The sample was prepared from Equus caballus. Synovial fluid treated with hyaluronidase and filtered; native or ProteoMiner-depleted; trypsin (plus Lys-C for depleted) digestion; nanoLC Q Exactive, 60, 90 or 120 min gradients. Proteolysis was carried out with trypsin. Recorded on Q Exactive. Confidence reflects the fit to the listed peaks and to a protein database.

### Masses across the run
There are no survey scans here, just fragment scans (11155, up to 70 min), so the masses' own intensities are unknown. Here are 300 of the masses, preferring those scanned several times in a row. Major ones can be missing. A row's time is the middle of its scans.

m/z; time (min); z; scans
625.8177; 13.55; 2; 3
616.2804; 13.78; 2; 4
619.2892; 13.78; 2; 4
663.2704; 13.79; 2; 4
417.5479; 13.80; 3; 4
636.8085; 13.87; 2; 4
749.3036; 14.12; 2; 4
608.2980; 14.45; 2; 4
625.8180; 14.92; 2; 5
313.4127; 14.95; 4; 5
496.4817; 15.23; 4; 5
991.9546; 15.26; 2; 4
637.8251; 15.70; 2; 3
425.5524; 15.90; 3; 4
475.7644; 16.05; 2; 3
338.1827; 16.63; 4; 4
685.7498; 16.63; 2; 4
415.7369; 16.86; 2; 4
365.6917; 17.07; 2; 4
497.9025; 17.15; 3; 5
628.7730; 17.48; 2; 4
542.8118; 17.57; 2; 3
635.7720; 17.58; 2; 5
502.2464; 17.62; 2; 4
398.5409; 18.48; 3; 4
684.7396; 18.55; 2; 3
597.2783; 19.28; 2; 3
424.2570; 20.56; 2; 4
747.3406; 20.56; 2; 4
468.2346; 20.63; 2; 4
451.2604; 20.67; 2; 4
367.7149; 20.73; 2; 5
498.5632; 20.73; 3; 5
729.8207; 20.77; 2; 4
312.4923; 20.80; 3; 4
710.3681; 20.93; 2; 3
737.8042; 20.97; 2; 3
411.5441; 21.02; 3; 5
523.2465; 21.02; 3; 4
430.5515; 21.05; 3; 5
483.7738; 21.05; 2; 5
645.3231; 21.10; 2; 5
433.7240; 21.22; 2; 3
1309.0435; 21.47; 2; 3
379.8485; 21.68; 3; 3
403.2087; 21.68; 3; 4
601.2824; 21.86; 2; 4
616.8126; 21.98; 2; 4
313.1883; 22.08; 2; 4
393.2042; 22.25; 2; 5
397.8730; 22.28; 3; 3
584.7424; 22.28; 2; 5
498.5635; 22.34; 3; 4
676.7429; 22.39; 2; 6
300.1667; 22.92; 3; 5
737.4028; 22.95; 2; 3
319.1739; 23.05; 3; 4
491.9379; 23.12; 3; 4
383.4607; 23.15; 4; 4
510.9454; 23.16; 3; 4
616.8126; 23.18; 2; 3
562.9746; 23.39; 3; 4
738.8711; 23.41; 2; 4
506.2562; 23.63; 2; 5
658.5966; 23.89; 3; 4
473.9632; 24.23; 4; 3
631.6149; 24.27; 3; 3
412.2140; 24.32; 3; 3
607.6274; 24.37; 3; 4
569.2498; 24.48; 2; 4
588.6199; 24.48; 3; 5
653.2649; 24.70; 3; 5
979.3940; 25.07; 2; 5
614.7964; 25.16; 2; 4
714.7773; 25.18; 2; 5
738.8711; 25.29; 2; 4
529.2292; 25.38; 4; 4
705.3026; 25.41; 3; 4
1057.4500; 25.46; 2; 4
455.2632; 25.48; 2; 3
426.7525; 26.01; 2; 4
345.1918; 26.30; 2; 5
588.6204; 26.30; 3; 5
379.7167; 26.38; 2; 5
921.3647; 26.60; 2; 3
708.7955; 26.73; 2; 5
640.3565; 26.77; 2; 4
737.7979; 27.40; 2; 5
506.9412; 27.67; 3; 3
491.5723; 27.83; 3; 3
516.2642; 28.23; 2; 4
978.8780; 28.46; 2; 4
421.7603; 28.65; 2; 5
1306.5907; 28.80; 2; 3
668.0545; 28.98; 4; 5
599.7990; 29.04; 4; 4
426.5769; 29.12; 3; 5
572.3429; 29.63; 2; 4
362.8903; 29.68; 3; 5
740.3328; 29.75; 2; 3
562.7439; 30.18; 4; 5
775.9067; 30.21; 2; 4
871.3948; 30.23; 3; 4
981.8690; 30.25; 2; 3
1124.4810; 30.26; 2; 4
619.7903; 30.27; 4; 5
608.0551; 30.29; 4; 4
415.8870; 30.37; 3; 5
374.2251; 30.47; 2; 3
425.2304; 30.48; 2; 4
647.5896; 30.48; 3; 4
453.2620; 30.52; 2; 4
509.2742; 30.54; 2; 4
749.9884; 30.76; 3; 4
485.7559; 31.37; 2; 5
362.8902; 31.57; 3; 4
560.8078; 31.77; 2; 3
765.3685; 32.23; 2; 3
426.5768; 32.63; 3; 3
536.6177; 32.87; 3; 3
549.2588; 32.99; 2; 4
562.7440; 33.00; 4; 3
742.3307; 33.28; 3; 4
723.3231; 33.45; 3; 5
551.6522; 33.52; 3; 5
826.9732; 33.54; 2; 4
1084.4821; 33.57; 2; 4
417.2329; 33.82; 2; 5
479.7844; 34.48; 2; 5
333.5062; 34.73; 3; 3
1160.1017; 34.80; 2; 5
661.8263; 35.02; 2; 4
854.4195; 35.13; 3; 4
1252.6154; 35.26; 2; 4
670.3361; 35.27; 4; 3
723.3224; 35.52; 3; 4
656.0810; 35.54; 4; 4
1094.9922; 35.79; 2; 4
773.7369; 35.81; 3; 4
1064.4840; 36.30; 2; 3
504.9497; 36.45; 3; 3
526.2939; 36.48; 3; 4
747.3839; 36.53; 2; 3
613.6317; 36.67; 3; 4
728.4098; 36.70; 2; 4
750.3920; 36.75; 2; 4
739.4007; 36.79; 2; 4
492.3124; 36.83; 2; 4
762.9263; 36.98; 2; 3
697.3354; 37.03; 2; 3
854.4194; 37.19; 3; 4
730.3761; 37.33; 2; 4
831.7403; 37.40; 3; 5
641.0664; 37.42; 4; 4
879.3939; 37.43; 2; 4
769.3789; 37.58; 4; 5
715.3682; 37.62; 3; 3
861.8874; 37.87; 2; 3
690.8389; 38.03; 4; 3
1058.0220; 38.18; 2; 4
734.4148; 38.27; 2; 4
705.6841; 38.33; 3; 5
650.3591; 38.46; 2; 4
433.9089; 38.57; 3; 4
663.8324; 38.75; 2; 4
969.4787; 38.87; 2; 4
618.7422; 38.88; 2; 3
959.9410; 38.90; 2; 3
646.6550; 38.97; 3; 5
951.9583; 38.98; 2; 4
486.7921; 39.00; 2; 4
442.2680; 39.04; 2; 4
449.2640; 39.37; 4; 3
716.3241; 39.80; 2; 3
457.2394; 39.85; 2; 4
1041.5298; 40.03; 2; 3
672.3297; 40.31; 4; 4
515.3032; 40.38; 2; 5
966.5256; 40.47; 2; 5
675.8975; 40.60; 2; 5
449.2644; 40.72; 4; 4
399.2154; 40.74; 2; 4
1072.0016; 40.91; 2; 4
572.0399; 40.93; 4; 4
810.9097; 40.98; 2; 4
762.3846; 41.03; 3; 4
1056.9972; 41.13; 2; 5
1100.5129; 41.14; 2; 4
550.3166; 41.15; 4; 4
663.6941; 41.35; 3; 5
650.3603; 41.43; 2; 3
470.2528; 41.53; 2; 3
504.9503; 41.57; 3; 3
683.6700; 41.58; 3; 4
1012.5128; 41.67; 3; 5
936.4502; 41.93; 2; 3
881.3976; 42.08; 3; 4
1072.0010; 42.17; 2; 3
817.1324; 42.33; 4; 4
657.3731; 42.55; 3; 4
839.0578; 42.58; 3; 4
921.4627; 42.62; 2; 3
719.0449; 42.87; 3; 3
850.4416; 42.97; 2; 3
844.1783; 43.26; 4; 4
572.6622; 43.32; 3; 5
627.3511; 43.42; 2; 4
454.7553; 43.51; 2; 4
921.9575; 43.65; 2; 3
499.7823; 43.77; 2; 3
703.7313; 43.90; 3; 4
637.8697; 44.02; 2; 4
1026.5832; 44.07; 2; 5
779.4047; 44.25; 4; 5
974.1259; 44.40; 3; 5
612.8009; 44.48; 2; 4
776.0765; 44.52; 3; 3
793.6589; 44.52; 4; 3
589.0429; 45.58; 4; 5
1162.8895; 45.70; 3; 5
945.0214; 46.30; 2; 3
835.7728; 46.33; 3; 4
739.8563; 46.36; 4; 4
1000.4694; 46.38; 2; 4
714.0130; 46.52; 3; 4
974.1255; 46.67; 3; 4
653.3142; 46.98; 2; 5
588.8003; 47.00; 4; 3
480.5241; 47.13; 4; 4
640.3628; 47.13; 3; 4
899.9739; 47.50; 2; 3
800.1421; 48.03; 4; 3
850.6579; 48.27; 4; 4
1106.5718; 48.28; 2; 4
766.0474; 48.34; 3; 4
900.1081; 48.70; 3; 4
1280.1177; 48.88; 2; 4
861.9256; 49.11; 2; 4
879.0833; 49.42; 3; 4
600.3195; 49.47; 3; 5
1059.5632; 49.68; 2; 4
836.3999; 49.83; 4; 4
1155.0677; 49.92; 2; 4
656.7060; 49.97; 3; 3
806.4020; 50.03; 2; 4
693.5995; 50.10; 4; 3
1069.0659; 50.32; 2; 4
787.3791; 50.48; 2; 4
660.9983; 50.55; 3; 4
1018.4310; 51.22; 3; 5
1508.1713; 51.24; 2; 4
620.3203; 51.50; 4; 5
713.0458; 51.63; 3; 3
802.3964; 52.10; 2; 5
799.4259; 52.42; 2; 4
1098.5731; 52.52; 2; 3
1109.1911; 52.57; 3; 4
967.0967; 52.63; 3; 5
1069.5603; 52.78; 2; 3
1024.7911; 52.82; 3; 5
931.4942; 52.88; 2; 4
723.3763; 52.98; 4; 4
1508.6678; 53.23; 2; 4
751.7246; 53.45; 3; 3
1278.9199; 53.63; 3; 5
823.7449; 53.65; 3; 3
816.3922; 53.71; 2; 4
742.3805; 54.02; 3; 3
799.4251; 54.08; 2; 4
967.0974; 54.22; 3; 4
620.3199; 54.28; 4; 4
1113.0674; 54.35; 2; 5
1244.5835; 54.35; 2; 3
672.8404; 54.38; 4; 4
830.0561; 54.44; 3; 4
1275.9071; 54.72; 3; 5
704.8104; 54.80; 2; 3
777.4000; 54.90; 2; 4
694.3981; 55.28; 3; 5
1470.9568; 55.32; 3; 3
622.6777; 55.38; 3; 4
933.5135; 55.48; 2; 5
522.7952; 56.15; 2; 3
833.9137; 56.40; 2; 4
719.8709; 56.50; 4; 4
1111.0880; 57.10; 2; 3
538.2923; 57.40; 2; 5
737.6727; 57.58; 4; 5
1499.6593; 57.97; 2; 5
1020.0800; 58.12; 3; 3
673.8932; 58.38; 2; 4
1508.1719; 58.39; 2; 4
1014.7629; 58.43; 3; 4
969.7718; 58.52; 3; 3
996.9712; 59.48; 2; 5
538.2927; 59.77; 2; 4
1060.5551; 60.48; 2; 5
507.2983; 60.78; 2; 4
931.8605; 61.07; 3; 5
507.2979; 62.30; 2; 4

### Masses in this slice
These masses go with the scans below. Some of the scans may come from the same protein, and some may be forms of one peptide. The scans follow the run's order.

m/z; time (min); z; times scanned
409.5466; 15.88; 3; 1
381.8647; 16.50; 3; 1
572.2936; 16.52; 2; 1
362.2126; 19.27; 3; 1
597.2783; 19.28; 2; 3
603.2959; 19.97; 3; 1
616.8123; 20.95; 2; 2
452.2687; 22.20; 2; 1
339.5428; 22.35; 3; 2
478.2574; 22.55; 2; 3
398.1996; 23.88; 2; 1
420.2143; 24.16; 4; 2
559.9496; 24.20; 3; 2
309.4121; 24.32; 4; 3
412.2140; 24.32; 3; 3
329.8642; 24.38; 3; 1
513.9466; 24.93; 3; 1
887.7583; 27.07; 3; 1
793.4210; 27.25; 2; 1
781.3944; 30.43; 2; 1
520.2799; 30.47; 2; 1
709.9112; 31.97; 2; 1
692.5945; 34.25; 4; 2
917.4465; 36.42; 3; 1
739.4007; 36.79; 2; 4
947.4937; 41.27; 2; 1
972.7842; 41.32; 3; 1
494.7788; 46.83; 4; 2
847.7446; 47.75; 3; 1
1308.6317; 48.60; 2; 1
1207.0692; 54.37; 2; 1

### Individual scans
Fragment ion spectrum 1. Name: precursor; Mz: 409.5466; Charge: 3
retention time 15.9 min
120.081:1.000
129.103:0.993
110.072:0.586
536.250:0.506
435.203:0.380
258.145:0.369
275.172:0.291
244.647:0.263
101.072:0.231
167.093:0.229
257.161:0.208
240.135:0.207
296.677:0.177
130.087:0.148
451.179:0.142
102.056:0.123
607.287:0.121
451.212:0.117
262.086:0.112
Assignment: KKEFSATC[+57.0215]QK, 0.99
Protein: Complement component 4 binding protein alpha (C4BPA, A0A3Q2HVB6)
Annotated peaks:
275.17: y2 +QK
435.20: y3 +C[+57.0215]
536.25: y4 +T
607.29: y5 +A
129.10: b2++ +KK
130.09: y1-NH3
257.16: y2-H2O
258.15: y2-NH3
262.09: TC[+57.0215] internal
101.07: immonium Q
102.06: immonium E
120.08: immonium F

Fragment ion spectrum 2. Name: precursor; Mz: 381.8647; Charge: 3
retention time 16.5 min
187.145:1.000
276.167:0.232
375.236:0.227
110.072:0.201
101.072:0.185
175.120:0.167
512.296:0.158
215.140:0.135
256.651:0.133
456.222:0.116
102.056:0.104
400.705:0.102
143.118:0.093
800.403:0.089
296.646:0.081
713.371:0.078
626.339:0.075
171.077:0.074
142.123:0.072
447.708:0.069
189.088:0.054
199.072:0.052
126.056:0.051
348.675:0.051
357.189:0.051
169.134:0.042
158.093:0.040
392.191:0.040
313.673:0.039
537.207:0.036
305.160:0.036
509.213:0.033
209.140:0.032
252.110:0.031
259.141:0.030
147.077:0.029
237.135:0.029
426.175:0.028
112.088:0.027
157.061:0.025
Assignment: TLESSNHVTR, 0.99
Protein: Alpha-2-macroglobulin (A2M, F6RI47)
Annotated peaks:
175.12: y1 +R
276.17: y2 +T
375.24: y3 +V
512.30: y4 +H
256.65: y4++
626.34: y5 +N
313.67: y5++
713.37: y6 +S
357.19: y6++
800.40: y7 +S
400.71: y7++
215.14: b2 +TL
158.09: y1-NH3
259.14: y2-NH3
305.16: y5-NH3++
348.68: y6-NH3++
392.19: y7-NH3++
456.22: y8-H2O++
187.15: a2
209.14: HV-CO internal
237.14: HV internal
252.11: NH internal
426.18: SSNH internal
102.06: immonium E
110.07: immonium H
112.09: immonium R-NH3

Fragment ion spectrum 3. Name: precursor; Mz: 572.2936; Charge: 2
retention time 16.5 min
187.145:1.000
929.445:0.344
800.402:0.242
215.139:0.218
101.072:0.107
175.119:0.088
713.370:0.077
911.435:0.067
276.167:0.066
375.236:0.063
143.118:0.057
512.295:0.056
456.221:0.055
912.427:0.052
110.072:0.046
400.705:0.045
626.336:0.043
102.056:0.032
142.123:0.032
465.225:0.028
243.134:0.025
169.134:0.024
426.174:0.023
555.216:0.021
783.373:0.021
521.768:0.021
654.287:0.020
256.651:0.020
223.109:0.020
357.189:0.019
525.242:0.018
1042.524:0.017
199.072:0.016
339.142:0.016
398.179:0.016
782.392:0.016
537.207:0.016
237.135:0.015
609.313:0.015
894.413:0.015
The same neutral mass as scan 2, in a different charge state and at about the same time. Shared peaks include scan 2's y2, y3, y4, y5, y6, y6++, y7 and y7++.
Assignment: TLESSNHVTR, 0.99
Protein: Alpha-2-macroglobulin (A2M, F6RI47)
Annotated peaks:
175.12: y1 +R
276.17: y2 +T
375.24: y3 +V
512.30: y4 +H
626.34: y5 +N
713.37: y6 +S
357.19: y6++
800.40: y7 +S
400.71: y7++
929.45: y8 +E
465.23: y8++
1042.52: y9 +L
521.77: y9++
215.14: b2 +TL
609.31: y5-NH3
782.39: y7-H2O
783.37: y7-NH3
911.44: y8-H2O
912.43: y8-NH3
456.22: y8-H2O++
187.15: a2
237.14: HV internal
243.13: LE internal
339.14: SNH internal
426.17: SSNH internal
102.06: immonium E
110.07: immonium H

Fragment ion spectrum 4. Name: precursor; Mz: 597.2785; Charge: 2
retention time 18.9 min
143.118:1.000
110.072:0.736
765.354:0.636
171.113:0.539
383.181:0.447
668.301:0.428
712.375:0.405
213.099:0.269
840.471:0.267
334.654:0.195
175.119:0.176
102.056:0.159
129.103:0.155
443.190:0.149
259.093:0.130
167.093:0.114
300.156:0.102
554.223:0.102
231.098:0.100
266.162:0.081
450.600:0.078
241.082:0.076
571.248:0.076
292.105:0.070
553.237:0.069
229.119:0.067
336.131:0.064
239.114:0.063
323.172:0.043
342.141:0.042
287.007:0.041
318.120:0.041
Assignment: AVEEPPQTEH[+57.0215], 0.75
Protein: Carboxylic ester hydrolase (LOC100050685, A0A9L0SFT5), if the peptide is right
Annotated peaks:
213.10: y1 +H[+57.0215]
342.14: y2 +E
443.19: y3 +T
571.25: y4 +Q
668.30: y5 +P
334.65: y5++
765.35: y6 +P
383.18: y6++
171.11: b2 +AV
300.16: b3 +E
553.24: y4-H2O
554.22: y4-NH3
143.12: a2
229.12: VE internal
231.10: TE internal
241.08: EE-H2O internal
259.09: EE internal
323.17: PPQ internal
102.06: immonium E
110.07: immonium H

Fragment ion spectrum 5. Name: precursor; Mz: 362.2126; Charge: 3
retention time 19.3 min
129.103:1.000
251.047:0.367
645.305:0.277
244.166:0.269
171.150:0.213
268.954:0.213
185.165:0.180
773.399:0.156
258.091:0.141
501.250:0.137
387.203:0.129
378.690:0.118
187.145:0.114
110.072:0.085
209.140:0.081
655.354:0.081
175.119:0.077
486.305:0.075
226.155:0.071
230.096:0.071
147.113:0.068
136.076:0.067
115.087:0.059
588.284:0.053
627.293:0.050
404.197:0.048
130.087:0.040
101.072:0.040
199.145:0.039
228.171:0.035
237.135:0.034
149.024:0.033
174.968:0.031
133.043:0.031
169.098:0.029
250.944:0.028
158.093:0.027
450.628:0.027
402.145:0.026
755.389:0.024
Assignment: IVVKGSPC[+57.0215]PK, 0.99
Protein: Immunoglobulin heavy constant mu (IGHM, H9GZQ9)
Annotated peaks:
147.11: y1 +K
244.17: y2 +P
404.20: y3 +C[+57.0215]
501.25: y4 +P
588.28: y5 +S
645.31: y6 +G
773.40: y7 +K
387.20: y7++
129.10: y1-H2O
130.09: y1-NH3
226.16: y2-H2O
627.29: y6-H2O
755.39: y7-H2O
378.69: y7-NH3++
185.17: a2
402.15: GSPC[+57.0215] internal
133.04: immonium C(cam)

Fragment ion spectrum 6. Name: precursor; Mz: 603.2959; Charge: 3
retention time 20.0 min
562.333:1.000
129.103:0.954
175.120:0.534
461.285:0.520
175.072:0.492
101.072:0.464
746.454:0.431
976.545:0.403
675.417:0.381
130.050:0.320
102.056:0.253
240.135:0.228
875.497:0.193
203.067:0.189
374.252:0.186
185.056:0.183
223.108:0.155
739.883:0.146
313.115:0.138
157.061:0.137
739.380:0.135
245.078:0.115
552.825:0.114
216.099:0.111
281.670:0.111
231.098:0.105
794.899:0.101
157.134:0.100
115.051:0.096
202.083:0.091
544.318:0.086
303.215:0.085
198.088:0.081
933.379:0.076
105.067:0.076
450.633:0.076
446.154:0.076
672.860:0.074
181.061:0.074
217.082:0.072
Assignment: DSQDEEKTEALTSAKR, 0.99
Protein: Gelsolin (GSN, Q28372)
Annotated peaks:
175.12: y1 +R
303.22: y2 +K
374.25: y3 +A
461.29: y4 +S
562.33: y5 +T
281.67: y5++
675.42: y6 +L
746.45: y7 +A
875.50: y8 +E
976.55: y9 +T
552.83: y10++ +K
739.38: y13++ +DEE
203.07: b2 +DS
446.15: b4 +QD
933.38: b8
544.32: y5-H2O
672.86: y12-H2O++
794.90: y14-NH3++
185.06: b2-H2O
313.12: b3-H2O
175.07: a2
198.09: SQ-H2O internal
216.10: SQ internal
217.08: DE-CO internal
231.10: TE internal
245.08: DE internal
101.07: immonium Q
102.06: immonium E
739.88: y13++ M+1

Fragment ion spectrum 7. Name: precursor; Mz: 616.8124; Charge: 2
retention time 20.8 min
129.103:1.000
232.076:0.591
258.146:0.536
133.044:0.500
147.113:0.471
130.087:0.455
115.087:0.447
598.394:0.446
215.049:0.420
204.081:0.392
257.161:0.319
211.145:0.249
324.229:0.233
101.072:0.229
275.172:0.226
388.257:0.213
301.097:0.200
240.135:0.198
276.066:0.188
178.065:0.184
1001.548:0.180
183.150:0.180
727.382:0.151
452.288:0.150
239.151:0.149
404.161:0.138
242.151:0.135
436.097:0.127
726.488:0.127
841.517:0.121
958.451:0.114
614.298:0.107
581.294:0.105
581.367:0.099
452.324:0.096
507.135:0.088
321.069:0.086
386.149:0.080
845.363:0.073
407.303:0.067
Assignment: AC[+57.0215]C[+57.0215]DKPLLQK, 0.99
Protein: Albumin (ALB, P35747)
Annotated peaks:
147.11: y1 +K
275.17: y2 +Q
388.26: y3 +L
598.39: y5 +PL
726.49: y6 +K
841.52: y7 +D
1001.55: y8 +C[+57.0215]
581.29: y9++ +C[+57.0215]
232.08: b2 +AC[+57.0215]
507.14: b4 +C[+57.0215]D
845.36: b7 +KPL
958.45: b8 +L
129.10: y1-H2O
130.09: y1-NH3
257.16: y2-H2O
258.15: y2-NH3
581.37: y5-NH3
204.08: a2
183.15: PL-CO internal
211.15: PL internal
242.15: LQ internal
276.07: C[+57.0215]D internal
321.07: C[+57.0215]C[+57.0215] internal
324.23: PLL internal
404.16: C[+57.0215]DK internal
436.10: C[+57.0215]C[+57.0215]D internal
452.29: PLLQ internal
452.32: KPLL internal
101.07: immonium Q
133.04: immonium C(cam)

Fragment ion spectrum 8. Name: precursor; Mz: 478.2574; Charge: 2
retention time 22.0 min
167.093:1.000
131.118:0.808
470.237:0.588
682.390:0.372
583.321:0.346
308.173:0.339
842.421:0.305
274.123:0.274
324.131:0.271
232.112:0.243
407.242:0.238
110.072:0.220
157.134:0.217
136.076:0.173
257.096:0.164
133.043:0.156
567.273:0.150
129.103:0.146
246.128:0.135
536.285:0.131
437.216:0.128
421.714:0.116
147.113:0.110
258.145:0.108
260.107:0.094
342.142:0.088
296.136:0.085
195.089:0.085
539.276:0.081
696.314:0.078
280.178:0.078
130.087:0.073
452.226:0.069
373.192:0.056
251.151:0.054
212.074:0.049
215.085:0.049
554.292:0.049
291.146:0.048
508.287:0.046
Assignment: LC[+57.0215]VLH[+57.0215]EK, 0.75
Protein: Albumin (ALB, P35747), if the peptide is right
Annotated peaks:
147.11: y1 +K
470.24: y3 +H[+57.0215]E
583.32: y4 +L
682.39: y5 +V
842.42: y6 +C[+57.0215]
421.71: y6++
274.12: b2 +LC[+57.0215]
373.19: b3 +V
129.10: y1-H2O
130.09: y1-NH3
258.15: y2-H2O
452.23: y3-H2O
246.13: a2
407.24: VLH[+57.0215] internal
437.22: LH[+57.0215]E internal
536.29: VLH[+57.0215]E internal
567.27: C[+57.0215]VLH[+57.0215] internal
110.07: immonium H
133.04: immonium C(cam)

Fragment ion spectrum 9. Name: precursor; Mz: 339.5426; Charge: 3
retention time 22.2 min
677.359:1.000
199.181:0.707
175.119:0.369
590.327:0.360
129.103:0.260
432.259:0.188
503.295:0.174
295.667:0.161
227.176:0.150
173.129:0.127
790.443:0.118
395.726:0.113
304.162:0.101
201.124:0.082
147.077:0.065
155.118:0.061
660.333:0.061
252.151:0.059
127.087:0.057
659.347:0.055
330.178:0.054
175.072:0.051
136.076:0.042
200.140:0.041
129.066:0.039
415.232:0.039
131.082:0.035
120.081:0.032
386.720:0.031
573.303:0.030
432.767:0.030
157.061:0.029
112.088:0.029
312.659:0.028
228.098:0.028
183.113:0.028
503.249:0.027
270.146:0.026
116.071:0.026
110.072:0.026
Assignment: ILLSSAKER, 0.99
Protein: Albumin (ALB, P35747)
Annotated peaks:
175.12: y1 +R
304.16: y2 +E
432.26: y3 +K
503.30: y4 +A
252.15: y4++
590.33: y5 +S
295.67: y5++
677.36: y6 +S
790.44: y7 +L
395.73: y7++
227.18: b2 +IL
415.23: y3-NH3
573.30: y5-NH3
659.35: y6-H2O
660.33: y6-NH3
330.18: y6-H2O++
386.72: y7-H2O++
199.18: a2
147.08: SS-CO internal
157.06: SS-H2O internal
173.13: LS-CO internal
175.07: SS internal
183.11: LS-H2O internal
200.14: AK internal
201.12: LS internal
112.09: immonium R-NH3

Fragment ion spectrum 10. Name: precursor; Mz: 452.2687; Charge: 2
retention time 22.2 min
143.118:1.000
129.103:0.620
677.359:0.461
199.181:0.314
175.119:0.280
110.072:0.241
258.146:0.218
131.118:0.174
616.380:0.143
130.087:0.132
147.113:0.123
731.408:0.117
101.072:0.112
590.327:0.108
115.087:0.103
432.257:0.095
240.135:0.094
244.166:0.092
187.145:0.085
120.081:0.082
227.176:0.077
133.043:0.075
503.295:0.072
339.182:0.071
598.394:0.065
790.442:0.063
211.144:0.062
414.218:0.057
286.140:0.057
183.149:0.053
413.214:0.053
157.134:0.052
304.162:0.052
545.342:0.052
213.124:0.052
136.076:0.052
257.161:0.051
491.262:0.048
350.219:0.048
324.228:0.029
Compared with scan 9, the neutral mass is about 113.08 Da lighter. Shared peaks include that scan's b2, y1, y2, y3, y4, y5, y6 and y7. Moved by the same mass, divided by the ion's charge: that scan's y7++ to 339.18 (y6++ here).
Assignment: LLSSAKER, 0.99
Protein: Albumin (ALB, P35747)
Annotated peaks:
175.12: y1 +R
304.16: y2 +E
432.26: y3 +K
503.30: y4 +A
590.33: y5 +S
677.36: y6 +S
339.18: y6++
790.44: y7 +L
227.18: b2 +LL
199.18: a2

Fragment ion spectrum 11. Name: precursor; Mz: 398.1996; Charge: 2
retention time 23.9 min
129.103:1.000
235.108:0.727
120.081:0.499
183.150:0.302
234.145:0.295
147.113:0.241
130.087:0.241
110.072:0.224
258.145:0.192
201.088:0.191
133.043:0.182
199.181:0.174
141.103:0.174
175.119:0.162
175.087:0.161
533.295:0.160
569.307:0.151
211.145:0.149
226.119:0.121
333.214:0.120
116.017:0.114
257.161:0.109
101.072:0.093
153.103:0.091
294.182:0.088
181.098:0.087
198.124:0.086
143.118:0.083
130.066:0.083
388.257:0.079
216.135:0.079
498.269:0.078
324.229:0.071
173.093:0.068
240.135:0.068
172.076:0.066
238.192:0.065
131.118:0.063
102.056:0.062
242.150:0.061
Assignment: DFAEVSK, 0.95
Protein: Albumin (ALB, P35747)
Annotated peaks:
147.11: y1 +K
234.15: y2 +S
333.21: y3 +V
533.30: y5 +AE
129.10: y1-H2O
130.09: y1-NH3
216.14: y2-H2O
258.15: y5-H2O++
235.11: a2
102.06: immonium E
120.08: immonium F

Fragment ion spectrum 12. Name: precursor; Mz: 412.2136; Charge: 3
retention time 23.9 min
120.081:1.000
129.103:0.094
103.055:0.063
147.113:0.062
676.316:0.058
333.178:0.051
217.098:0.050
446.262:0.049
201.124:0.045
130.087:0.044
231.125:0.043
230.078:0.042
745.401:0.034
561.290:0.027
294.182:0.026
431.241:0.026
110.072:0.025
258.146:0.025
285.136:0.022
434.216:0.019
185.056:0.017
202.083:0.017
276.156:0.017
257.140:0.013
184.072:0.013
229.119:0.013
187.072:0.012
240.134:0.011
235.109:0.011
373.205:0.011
Assignment: FNDLGEKHFK, 0.90
Protein: Albumin (ALB, P35747)
Annotated peaks:
147.11: y1 +K
294.18: y2 +F
431.24: y3 +H
745.40: y6 +GEK
373.21: y6++
129.10: y1-H2O
130.09: y1-NH3
187.07: GE internal
201.12: DL-CO internal
202.08: ND-CO internal
229.12: DL internal
230.08: ND internal
240.13: EK-H2O internal
257.14: HF-CO internal
258.15: EK internal
285.14: HF internal
110.07: immonium H
120.08: immonium F

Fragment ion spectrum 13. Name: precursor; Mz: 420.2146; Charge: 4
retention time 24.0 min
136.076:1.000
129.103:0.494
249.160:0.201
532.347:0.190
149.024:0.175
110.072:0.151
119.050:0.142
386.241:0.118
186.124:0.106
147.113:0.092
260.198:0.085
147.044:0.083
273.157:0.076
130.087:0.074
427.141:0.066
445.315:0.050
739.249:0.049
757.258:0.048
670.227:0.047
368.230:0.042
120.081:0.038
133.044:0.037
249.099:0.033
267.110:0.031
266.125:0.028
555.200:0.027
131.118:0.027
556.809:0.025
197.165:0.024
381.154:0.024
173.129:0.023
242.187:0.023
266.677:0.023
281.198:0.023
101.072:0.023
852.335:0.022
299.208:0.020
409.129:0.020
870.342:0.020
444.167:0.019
Assignment: YIC[+57.0215]EHQDSISGKLK, 0.90
Protein: Albumin (ALB, P35747)
Annotated peaks:
147.11: y1 +K
260.20: y2 +L
445.32: y4 +GK
532.35: y5 +S
266.68: y5++
556.81: y10++
129.10: y1-H2O
130.09: y1-NH3
242.19: y2-H2O
249.16: a2
186.12: GK internal
249.10: EH-H2O internal
266.13: HQ internal
267.11: EH internal
273.16: SGK internal
299.21: GKL internal
381.15: HQD internal
386.24: ISGK internal
409.13: C[+57.0215]EH-H2O internal
427.14: C[+57.0215]EH internal
555.20: C[+57.0215]EHQ internal
101.07: immonium Q
110.07: immonium H
133.04: immonium C(cam)
136.08: immonium Y

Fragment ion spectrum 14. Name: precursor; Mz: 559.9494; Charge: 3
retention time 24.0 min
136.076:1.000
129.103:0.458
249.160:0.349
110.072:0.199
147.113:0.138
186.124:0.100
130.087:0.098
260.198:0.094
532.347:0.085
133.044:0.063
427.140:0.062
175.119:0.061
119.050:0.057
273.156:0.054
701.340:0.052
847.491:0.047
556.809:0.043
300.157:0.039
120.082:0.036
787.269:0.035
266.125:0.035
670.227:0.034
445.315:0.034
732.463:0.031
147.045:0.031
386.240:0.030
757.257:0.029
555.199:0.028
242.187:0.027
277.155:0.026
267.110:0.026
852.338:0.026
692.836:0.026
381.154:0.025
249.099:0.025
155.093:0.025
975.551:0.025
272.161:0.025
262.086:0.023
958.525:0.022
Same neutral mass as scan 13, at another charge and at about the same time. Recurring here: scan 13's y1, y2, y4, y5 and y10++.
Assignment: YIC[+57.0215]EHQDSISGKLK, 0.99
Protein: Albumin (ALB, P35747)
Annotated peaks:
147.11: y1 +K
260.20: y2 +L
445.32: y4 +GK
532.35: y5 +S
732.46: y7 +SI
847.49: y8 +D
975.55: y9 +Q
556.81: y10++ +H
701.34: y12++ +C[+57.0215]E
277.16: b2 +YI
129.10: y1-H2O
130.09: y1-NH3
242.19: y2-H2O
958.53: y9-NH3
692.84: y12-NH3++
249.16: a2
186.12: GK internal
249.10: EH-H2O internal
266.13: HQ internal
267.11: EH internal
273.16: SGK internal
381.15: HQD internal
386.24: ISGK internal
427.14: C[+57.0215]EH internal
555.20: C[+57.0215]EHQ internal
110.07: immonium H
133.04: immonium C(cam)
136.08: immonium Y

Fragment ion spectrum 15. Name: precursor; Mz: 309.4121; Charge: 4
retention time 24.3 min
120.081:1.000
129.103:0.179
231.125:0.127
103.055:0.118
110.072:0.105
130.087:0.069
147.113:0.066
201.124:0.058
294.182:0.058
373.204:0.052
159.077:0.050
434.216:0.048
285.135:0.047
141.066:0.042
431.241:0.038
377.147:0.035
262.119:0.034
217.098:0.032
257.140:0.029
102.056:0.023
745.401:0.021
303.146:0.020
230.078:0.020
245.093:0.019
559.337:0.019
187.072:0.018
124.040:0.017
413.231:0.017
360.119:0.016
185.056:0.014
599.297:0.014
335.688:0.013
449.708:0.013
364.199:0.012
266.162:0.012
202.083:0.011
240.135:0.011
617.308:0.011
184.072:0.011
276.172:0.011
The same neutral mass as scan 12, at another charge and at about the same time. Recurring here: that scan's y1, y2, y3, y6 and y6++.
Assignment: FNDLGEKHFK, 0.99
Protein: Albumin (ALB, P35747)
Annotated peaks:
147.11: y1 +K
294.18: y2 +F
431.24: y3 +H
559.34: y4 +K
745.40: y6 +GE
373.20: y6++
262.12: b2 +FN
377.15: b3 +D
129.10: y1-H2O
130.09: y1-NH3
276.17: y2-H2O
413.23: y3-H2O
335.69: y5-H2O++
364.20: y6-H2O++
245.09: b2-NH3
360.12: b3-NH3
159.08: GE-CO internal
187.07: GE internal
202.08: ND-CO internal
230.08: ND internal
257.14: HF-CO internal
266.16: KH internal
285.14: HF internal
102.06: immonium E
110.07: immonium H
120.08: immonium F

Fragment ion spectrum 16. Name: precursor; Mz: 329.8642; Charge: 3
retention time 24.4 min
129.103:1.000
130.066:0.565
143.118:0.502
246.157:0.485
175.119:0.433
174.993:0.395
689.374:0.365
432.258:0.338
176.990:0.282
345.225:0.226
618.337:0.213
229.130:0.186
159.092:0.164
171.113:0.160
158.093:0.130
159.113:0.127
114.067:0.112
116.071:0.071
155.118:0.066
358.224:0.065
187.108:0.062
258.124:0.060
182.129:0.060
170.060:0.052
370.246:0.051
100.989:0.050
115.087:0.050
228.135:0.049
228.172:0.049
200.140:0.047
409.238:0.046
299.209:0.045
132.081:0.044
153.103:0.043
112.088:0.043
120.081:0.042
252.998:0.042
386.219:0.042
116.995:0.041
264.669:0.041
Assignment: AVKAWSVAR, 0.99
Protein: Albumin (ALB, P35747)
Annotated peaks:
175.12: y1 +R
246.16: y2 +A
345.23: y3 +V
432.26: y4 +S
618.34: y5 +W
689.37: y6 +A
409.24: y7++ +K
171.11: b2 +AV
299.21: b3 +K
370.25: b4 +A
158.09: y1-NH3
229.13: y2-NH3
153.10: b2-H2O
143.12: a2
159.11: SV-CO internal
187.11: SV internal
200.14: KA internal
228.17: VK internal
258.12: AW internal
386.22: KAW internal
112.09: immonium R-NH3
159.09: immonium W

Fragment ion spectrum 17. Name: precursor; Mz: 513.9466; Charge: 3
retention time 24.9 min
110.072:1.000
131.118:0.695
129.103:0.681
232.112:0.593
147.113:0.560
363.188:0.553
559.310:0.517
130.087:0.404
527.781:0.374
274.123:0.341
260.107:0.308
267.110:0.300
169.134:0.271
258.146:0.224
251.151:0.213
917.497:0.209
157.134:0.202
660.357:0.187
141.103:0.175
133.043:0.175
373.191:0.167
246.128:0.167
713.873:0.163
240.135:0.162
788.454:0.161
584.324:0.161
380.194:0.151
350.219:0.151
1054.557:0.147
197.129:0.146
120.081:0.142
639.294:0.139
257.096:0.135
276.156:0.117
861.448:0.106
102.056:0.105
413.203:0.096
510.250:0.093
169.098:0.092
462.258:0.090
Assignment: LC[+57.0215]VLHEKTPVSEK, 0.99
Protein: Albumin (ALB, P35747)
Annotated peaks:
147.11: y1 +K
276.16: y2 +E
363.19: y3 +S
462.26: y4 +V
559.31: y5 +P
660.36: y6 +T
788.45: y7 +K
917.50: y8 +E
1054.56: y9 +H
527.78: y9++
584.32: y10++ +L
713.87: y12++ +C[+57.0215]V
274.12: b2 +LC[+57.0215]
373.19: b3 +V
129.10: y1-H2O
130.09: y1-NH3
258.15: y2-H2O
246.13: a2
169.13: PV-CO internal
197.13: PV internal
232.11: C[+57.0215]V-CO internal
251.15: LH internal
260.11: C[+57.0215]V internal
267.11: HE internal
350.22: VLH internal
380.19: LHE internal
413.20: PVSE internal
510.25: C[+57.0215]VLH internal
102.06: immonium E
110.07: immonium H
133.04: immonium C(cam)

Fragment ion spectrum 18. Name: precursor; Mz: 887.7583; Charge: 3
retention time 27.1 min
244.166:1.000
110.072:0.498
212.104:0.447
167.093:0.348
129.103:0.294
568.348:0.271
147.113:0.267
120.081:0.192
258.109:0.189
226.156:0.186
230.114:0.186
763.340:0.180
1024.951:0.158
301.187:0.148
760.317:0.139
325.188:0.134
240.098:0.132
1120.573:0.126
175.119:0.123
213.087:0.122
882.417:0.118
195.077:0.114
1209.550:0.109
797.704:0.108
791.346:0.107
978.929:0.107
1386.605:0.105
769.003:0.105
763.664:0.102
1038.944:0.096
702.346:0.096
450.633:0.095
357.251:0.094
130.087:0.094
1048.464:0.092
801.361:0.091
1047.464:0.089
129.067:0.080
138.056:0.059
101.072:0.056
Assignment: none found

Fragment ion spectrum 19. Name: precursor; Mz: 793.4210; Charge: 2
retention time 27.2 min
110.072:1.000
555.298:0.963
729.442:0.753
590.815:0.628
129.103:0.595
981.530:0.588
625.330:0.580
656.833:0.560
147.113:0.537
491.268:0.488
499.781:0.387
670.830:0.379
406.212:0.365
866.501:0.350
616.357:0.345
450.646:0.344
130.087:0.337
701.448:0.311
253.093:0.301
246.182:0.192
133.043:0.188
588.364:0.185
Assignment: RAQFILHDQAC[+57.0215]VK, 0.99
Protein: a variant or close relative of Complement C3 (C3, A0A9L0RG95)
Annotated peaks:
147.11: y1 +K
246.18: y2 +V
406.21: y3 +C[+57.0215]
616.36: b5
729.44: b6 +L
866.50: b7 +H
981.53: b8 +D
491.27: b8++
555.30: b9++ +Q
590.82: b10++ +A
670.83: b11++ +C[+57.0215]
129.10: y1-H2O
130.09: y1-NH3
588.36: a5
701.45: a6
253.09: HD internal
110.07: immonium H
133.04: immonium C(cam)

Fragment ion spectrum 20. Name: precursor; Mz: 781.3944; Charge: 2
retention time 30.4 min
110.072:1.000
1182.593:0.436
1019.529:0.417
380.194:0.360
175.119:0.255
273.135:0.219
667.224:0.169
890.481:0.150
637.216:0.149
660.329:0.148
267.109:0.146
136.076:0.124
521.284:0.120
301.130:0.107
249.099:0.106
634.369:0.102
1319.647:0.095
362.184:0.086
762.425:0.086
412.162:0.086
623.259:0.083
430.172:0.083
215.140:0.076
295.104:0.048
Assignment: IEHYEQQIQAFR, 0.99
Protein: Complement component C9 (C9, P48770)
Annotated peaks:
175.12: y1 +R
521.28: y4 +QAF
634.37: y5 +I
762.43: y6 +Q
890.48: y7 +Q
1019.53: y8 +E
1182.59: y9 +Y
1319.65: y10 +H
660.33: y10++
380.19: b3 +IEH
362.18: b3-H2O
215.14: a2
249.10: EH-H2O internal
267.11: EH internal
273.14: HY-CO internal
301.13: HY internal
412.16: EHY-H2O internal
430.17: EHY internal
110.07: immonium H
136.08: immonium Y

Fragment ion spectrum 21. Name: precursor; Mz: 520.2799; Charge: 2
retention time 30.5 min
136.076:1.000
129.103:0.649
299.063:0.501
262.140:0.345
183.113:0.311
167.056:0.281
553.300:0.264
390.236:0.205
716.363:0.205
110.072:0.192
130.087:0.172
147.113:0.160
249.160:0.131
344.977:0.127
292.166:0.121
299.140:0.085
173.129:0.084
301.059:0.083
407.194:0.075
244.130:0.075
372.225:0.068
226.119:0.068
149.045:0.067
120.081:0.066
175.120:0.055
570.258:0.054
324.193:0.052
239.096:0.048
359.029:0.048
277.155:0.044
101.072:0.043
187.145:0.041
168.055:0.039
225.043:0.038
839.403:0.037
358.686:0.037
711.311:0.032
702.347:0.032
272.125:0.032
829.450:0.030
Assignment: [-17.0265]-QVLYYKDK, 0.99
Protein: Beta-2-glycoprotein 1 (APOH, F6Z041)
Annotated peaks:
147.11: y1 +K
262.14: y2 +D
390.24: y3 +K
553.30: y4 +Y
277.16: y4++
716.36: y5 +Y
358.69: y5++
829.45: y6 +L
324.19: b3 +[-17.0265]-QVL
129.10: y1-H2O
130.09: y1-NH3
244.13: y2-H2O
372.23: y3-H2O
183.11: a2
292.17: YK internal
407.19: YKD internal
570.26: YYKD internal
101.07: immonium Q
136.08: immonium Y

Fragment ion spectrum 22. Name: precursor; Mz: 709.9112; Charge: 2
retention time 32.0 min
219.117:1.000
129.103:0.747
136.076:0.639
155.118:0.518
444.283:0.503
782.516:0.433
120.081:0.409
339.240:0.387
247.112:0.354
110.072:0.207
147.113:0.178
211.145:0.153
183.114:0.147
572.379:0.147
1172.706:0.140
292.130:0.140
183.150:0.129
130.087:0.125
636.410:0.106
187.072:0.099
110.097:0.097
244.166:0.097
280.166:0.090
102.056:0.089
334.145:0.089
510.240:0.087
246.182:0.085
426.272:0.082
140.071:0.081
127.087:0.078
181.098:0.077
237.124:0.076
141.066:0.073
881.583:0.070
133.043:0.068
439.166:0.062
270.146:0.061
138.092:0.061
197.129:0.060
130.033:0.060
Assignment: M[+15.9949]VSGFVPLKPTVK, 0.99
Protein: Alpha-2-macroglobulin (A2M, F6RI47)
Annotated peaks:
147.11: y1 +K
246.18: y2 +V
444.28: y4 +PT
572.38: y5 +K
782.52: y7 +PL
881.58: y8 +V
1172.71: y11 +SGF
247.11: b2 +M[+15.9949]V
334.15: b3 +S
129.10: y1-H2O
130.09: y1-NH3
426.27: y4-H2O
183.11: b2-CH4SO
270.15: b3-CH4SO
219.12: a2
183.15: PL-CO internal
197.13: VP internal
211.15: PL internal
292.13: SGF internal
339.24: PLK internal
636.41: PLKPTV internal
120.08: immonium F

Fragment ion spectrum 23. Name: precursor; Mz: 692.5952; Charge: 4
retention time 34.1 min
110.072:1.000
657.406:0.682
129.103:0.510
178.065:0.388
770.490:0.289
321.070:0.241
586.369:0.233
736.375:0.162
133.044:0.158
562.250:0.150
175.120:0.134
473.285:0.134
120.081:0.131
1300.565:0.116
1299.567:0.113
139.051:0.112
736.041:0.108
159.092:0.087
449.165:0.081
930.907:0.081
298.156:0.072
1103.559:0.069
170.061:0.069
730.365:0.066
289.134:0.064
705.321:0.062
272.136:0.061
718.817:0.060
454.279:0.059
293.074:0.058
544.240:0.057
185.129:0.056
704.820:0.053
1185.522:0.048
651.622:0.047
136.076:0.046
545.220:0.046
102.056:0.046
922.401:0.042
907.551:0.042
Assignment: C[+57.0215]C[+57.0215]KLPESERLPC[+57.0215]SENHLALALNR, 0.90
Protein: Albumin (ALB, P35747)
Annotated peaks:
175.12: y1 +R
473.29: y4 +ALN
586.37: y5 +L
657.41: y6 +A
770.49: y7 +L
907.55: y8 +H
454.28: y8++
1103.56: y19++
736.04: y19+++
321.07: b2 +C[+57.0215]C[+57.0215]
449.17: b3 +K
562.25: b4 +L
930.91: b15++
272.14: y2-NH3
544.24: b4-H2O
545.22: b4-NH3
922.40: b15-NH3++
133.04: a1
293.07: a2
185.13: LA internal
289.13: C[+57.0215]K internal
102.06: immonium E
110.07: immonium H
736.38: y19+++ M+1

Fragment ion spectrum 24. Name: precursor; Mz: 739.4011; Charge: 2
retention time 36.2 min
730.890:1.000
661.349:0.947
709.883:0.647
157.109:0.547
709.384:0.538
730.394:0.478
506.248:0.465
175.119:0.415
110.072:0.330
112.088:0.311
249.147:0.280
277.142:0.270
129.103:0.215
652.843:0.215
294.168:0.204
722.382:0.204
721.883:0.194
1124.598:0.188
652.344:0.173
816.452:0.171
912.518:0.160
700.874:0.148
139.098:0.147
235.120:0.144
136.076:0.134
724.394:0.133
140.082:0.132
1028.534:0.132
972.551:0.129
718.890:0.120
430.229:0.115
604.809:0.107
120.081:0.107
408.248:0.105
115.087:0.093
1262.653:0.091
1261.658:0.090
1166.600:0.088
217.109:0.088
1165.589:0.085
Assignment: not identified

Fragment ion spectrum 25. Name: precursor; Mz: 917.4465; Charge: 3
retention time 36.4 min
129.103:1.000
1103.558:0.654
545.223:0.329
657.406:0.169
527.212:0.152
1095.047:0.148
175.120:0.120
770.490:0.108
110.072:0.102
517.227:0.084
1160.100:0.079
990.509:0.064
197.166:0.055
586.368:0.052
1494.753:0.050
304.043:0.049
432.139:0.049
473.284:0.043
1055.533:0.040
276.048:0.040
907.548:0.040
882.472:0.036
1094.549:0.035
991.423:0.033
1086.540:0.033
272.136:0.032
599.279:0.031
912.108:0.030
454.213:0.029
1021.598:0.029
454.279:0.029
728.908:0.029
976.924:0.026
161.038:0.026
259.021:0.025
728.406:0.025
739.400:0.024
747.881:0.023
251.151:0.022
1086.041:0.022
Assignment: unassigned

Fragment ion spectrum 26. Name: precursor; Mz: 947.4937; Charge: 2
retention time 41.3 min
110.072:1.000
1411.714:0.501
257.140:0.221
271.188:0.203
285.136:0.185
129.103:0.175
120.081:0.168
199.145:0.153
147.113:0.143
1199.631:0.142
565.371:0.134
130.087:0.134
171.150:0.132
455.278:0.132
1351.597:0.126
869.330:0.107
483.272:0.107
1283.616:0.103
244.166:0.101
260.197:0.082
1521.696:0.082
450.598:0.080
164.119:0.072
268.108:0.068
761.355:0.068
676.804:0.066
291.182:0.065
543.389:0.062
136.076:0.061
Assignment: VVFHPDYQEVDIGLIK with a sodium ion in place of a proton (+21.982 Da) (unlocalised), 0.40
Protein: Haptoglobin (LOC100067869, F6XWM5), if the peptide is right
Annotated peaks:
147.11: y1 +K
260.20: y2 +I
543.39: y5 +IGL
1199.63: y10
1411.71: y12 +PD
199.15: b2 +VV
483.27: b4 +FH
1351.60: b11
1521.70: b13 +IG
761.36: b13++
129.10: y1-H2O
130.09: y1-NH3
171.15: a2
455.28: a4
257.14: FH-CO internal
285.14: FH internal
110.07: immonium H
120.08: immonium F
136.08: immonium Y

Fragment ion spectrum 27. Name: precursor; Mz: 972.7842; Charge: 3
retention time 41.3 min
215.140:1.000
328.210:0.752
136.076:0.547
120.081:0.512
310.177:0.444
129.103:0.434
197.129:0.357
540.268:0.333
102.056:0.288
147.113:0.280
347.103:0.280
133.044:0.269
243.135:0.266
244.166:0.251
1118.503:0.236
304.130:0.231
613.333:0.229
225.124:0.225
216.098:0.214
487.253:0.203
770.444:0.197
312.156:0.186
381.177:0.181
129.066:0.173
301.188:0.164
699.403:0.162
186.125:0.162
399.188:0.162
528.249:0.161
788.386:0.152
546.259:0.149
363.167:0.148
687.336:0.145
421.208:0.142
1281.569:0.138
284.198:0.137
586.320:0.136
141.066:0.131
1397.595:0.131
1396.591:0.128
Assignment: ELSSFIGKGQELC[+57.0215]ADYSENTFTEYK, 0.90
Protein: Vitamin D-binding protein (GC, F6T0P6)
Annotated peaks:
147.11: y1 +K
310.18: y2 +Y
540.27: y4 +TE
687.34: y5 +F
788.39: y6 +T
1118.50: y9 +SEN
1281.57: y10 +Y
1396.59: y11 +D
243.14: b2 +EL
129.10: y1-H2O
421.21: y3-H2O
225.12: b2-H2O
312.16: b3-H2O
399.19: b4-H2O
546.26: b5-H2O
102.06: a1
215.14: a2
186.13: GK internal
216.10: NT internal
347.10: C[+57.0215]AD internal
363.17: NTF internal
120.08: immonium F
133.04: immonium C(cam)
136.08: immonium Y
1397.60: y11 M+1

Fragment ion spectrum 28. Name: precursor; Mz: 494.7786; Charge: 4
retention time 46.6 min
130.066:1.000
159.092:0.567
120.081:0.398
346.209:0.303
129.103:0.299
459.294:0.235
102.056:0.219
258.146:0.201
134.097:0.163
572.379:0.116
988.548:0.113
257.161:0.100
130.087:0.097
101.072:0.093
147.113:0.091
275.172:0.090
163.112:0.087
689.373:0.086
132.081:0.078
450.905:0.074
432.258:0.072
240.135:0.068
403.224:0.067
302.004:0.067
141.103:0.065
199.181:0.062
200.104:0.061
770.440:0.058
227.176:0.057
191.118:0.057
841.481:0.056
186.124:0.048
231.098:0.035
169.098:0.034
Assignment: [+57.0215]-LKDKEVAFWTELLAQK, 0.50; LK[+57.0215]DKEVAFWTELLAQK, 0.05; LKDK[+57.0215]EVAFWTELLAQK, 0.05
The fragments leave the site open.
Protein: Carboxylic ester hydrolase (LOC100050685, A0A9L0SFT5), if the peptide is right
Annotated peaks for the leading candidate:
147.11: y1 +K
275.17: y2 +Q
346.21: y3 +A
459.29: y4 +L
572.38: y5 +L
770.44: b6
841.48: b7 +A
988.55: b8 +F
129.10: y1-H2O
130.09: y1-NH3
257.16: y2-H2O
258.15: y2-NH3
141.10: b2-H2O++
199.18: LL-CO internal
200.10: AQ internal
227.18: LL internal
231.10: TE internal
101.07: immonium Q
102.06: immonium E
120.08: immonium F
159.09: immonium W

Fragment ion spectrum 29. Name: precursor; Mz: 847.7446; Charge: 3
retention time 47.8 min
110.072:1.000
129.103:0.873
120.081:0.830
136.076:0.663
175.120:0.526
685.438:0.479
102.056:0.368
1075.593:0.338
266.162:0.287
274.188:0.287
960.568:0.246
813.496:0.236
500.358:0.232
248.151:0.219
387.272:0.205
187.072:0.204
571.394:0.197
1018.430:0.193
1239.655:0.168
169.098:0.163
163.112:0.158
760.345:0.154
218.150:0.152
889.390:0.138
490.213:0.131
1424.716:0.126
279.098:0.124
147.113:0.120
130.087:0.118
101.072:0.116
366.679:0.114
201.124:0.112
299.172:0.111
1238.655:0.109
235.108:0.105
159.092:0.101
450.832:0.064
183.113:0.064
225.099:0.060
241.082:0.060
Assignment: KNC[+57.0215]D[-18.0106]LFEEVGEYDFQNALIVR, 0.85
Protein: Albumin (ALB, P35747)
Annotated peaks:
175.12: y1 +R
274.19: y2 +V
387.27: y3 +I
500.36: y4 +L
571.39: y5 +A
685.44: y6 +N
813.50: y7 +Q
960.57: y8 +F
1075.59: y9 +D
1238.66: y10 +Y
1424.72: y12 +GE
760.35: b6
889.39: b7 +E
1018.43: b8 +E
187.07: GE internal
279.10: YD internal
299.17: NAL internal
101.07: immonium Q
102.06: immonium E
120.08: immonium F
136.08: immonium Y

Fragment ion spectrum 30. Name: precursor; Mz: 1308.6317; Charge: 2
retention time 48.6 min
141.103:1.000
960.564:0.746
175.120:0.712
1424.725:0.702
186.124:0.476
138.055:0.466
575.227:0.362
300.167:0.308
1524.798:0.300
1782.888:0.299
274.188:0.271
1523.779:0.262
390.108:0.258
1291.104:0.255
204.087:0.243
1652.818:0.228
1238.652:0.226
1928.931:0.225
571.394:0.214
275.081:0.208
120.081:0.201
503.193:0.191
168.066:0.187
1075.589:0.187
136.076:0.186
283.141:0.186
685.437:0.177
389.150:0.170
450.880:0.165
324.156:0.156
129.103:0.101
Against scan 29, the neutral mass is about 75.04 Da heavier. Recurring here: that scan's y1, y2, y5, y6, y8, y9, y10 and y12.
Assignment: [+57.0215]-KNC[+57.0215]DLFEEVGEYDFQNALIVR, 0.85
Protein: Albumin (ALB, P35747)
Annotated peaks:
175.12: y1 +R
274.19: y2 +V
571.39: y5 +ALI
685.44: y6 +N
960.56: y8 +FQ
1075.59: y9 +D
1238.65: y10 +Y
1424.73: y12 +GE
1523.78: y13 +V
1652.82: y14 +E
1928.93: y16 +FE
186.12: b1 +[+57.0215]-K
300.17: b2 +N
575.23: b4 +C[+57.0215]D
283.14: b2-NH3
275.08: NC[+57.0215] internal
389.15: C[+57.0215]DL internal
390.11: NC[+57.0215]D internal
503.19: NC[+57.0215]DL internal
120.08: immonium F
136.08: immonium Y

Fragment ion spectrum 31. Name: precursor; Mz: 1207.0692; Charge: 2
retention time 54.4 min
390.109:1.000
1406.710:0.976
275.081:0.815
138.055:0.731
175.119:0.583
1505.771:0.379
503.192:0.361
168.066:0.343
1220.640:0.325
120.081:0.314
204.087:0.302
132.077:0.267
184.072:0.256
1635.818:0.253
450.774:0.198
Assignment: NC[+57.0215]DLFEEVGEYD[-18.0106]FQNALIVR, 0.35
Protein: Albumin (ALB, P35747), if the peptide is right
Annotated peaks:
175.12: y1 +R
1220.64: y10
1406.71: y12 +GE
1505.77: y13 +V
275.08: b2 +NC[+57.0215]
390.11: b3 +D
503.19: b4 +L
120.08: immonium F

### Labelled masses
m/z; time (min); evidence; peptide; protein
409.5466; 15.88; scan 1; KKEFSATC[+57.0215]QK; C4BPA
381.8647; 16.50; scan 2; TLESSNHVTR; A2M
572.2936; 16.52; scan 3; TLESSNHVTR; A2M
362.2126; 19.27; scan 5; IVVKGSPC[+57.0215]PK; IGHM
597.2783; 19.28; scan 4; AVEEPPQTEH[+57.0215] (uncertain); Carboxylic ester hydrolase (A0A9L0SFT5), if the peptide is right
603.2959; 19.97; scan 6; DSQDEEKTEALTSAKR; GSN
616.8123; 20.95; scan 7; AC[+57.0215]C[+57.0215]DKPLLQK; ALB
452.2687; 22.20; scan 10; LLSSAKER; ALB
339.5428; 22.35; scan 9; ILLSSAKER; ALB
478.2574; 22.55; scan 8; LC[+57.0215]VLH[+57.0215]EK (uncertain); ALB, if the peptide is right
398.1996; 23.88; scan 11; DFAEVSK; ALB
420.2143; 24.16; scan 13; YIC[+57.0215]EHQDSISGKLK; ALB
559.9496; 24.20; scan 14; YIC[+57.0215]EHQDSISGKLK; ALB
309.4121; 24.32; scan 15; FNDLGEKHFK; ALB
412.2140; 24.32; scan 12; FNDLGEKHFK; ALB
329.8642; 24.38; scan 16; AVKAWSVAR; ALB
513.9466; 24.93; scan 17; LC[+57.0215]VLHEKTPVSEK; ALB
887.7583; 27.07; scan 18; unknown; -
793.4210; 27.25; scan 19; RAQFILHDQAC[+57.0215]VK; a variant or close relative of Complement C3 (A0A9L0RG95)
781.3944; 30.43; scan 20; IEHYEQQIQAFR; C9
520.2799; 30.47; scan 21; [-17.0265]-QVLYYKDK; APOH
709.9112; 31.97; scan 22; M[+15.9949]VSGFVPLKPTVK; A2M
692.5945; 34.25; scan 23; C[+57.0215]C[+57.0215]KLPESERLPC[+57.0215]SENHLALALNR; ALB
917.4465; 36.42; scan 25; unknown; -
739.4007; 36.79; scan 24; unknown; -
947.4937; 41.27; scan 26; VVFHPDYQEVDIGLIK with a sodium ion in place of a proton (+21.982 Da) (unlocalised) (only a guess); Haptoglobin (F6XWM5), if the peptide is right
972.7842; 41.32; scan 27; ELSSFIGKGQELC[+57.0215]ADYSENTFTEYK; Vitamin D-binding protein (F6T0P6)
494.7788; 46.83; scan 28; [+57.0215]-LKDKEVAFWTELLAQK (uncertain); Carboxylic ester hydrolase (A0A9L0SFT5), if the peptide is right
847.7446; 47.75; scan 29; KNC[+57.0215]D[-18.0106]LFEEVGEYDFQNALIVR; ALB
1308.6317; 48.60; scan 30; [+57.0215]-KNC[+57.0215]DLFEEVGEYDFQNALIVR; ALB
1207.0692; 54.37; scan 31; NC[+57.0215]DLFEEVGEYD[-18.0106]FQNALIVR (only a guess); ALB, if the peptide is right

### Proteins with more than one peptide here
- Scans 2, 3 and 22: 2 peptides of Alpha-2-macroglobulin (A2M, F6RI47). These scans cover residues 1387-1409 of its 1476 residues.
- Scans 7, 9, 10, 11, 12, 13, 14, 15, 16, 17, 23, 29 and 30: 10 peptides of Albumin (ALB, P35747). These scans cover residues 35-44, 212-220, 233-241, 250-256, 286-309, 413-433 and 460-495 of its 607 residues. Scans 8 and 31 may belong here too.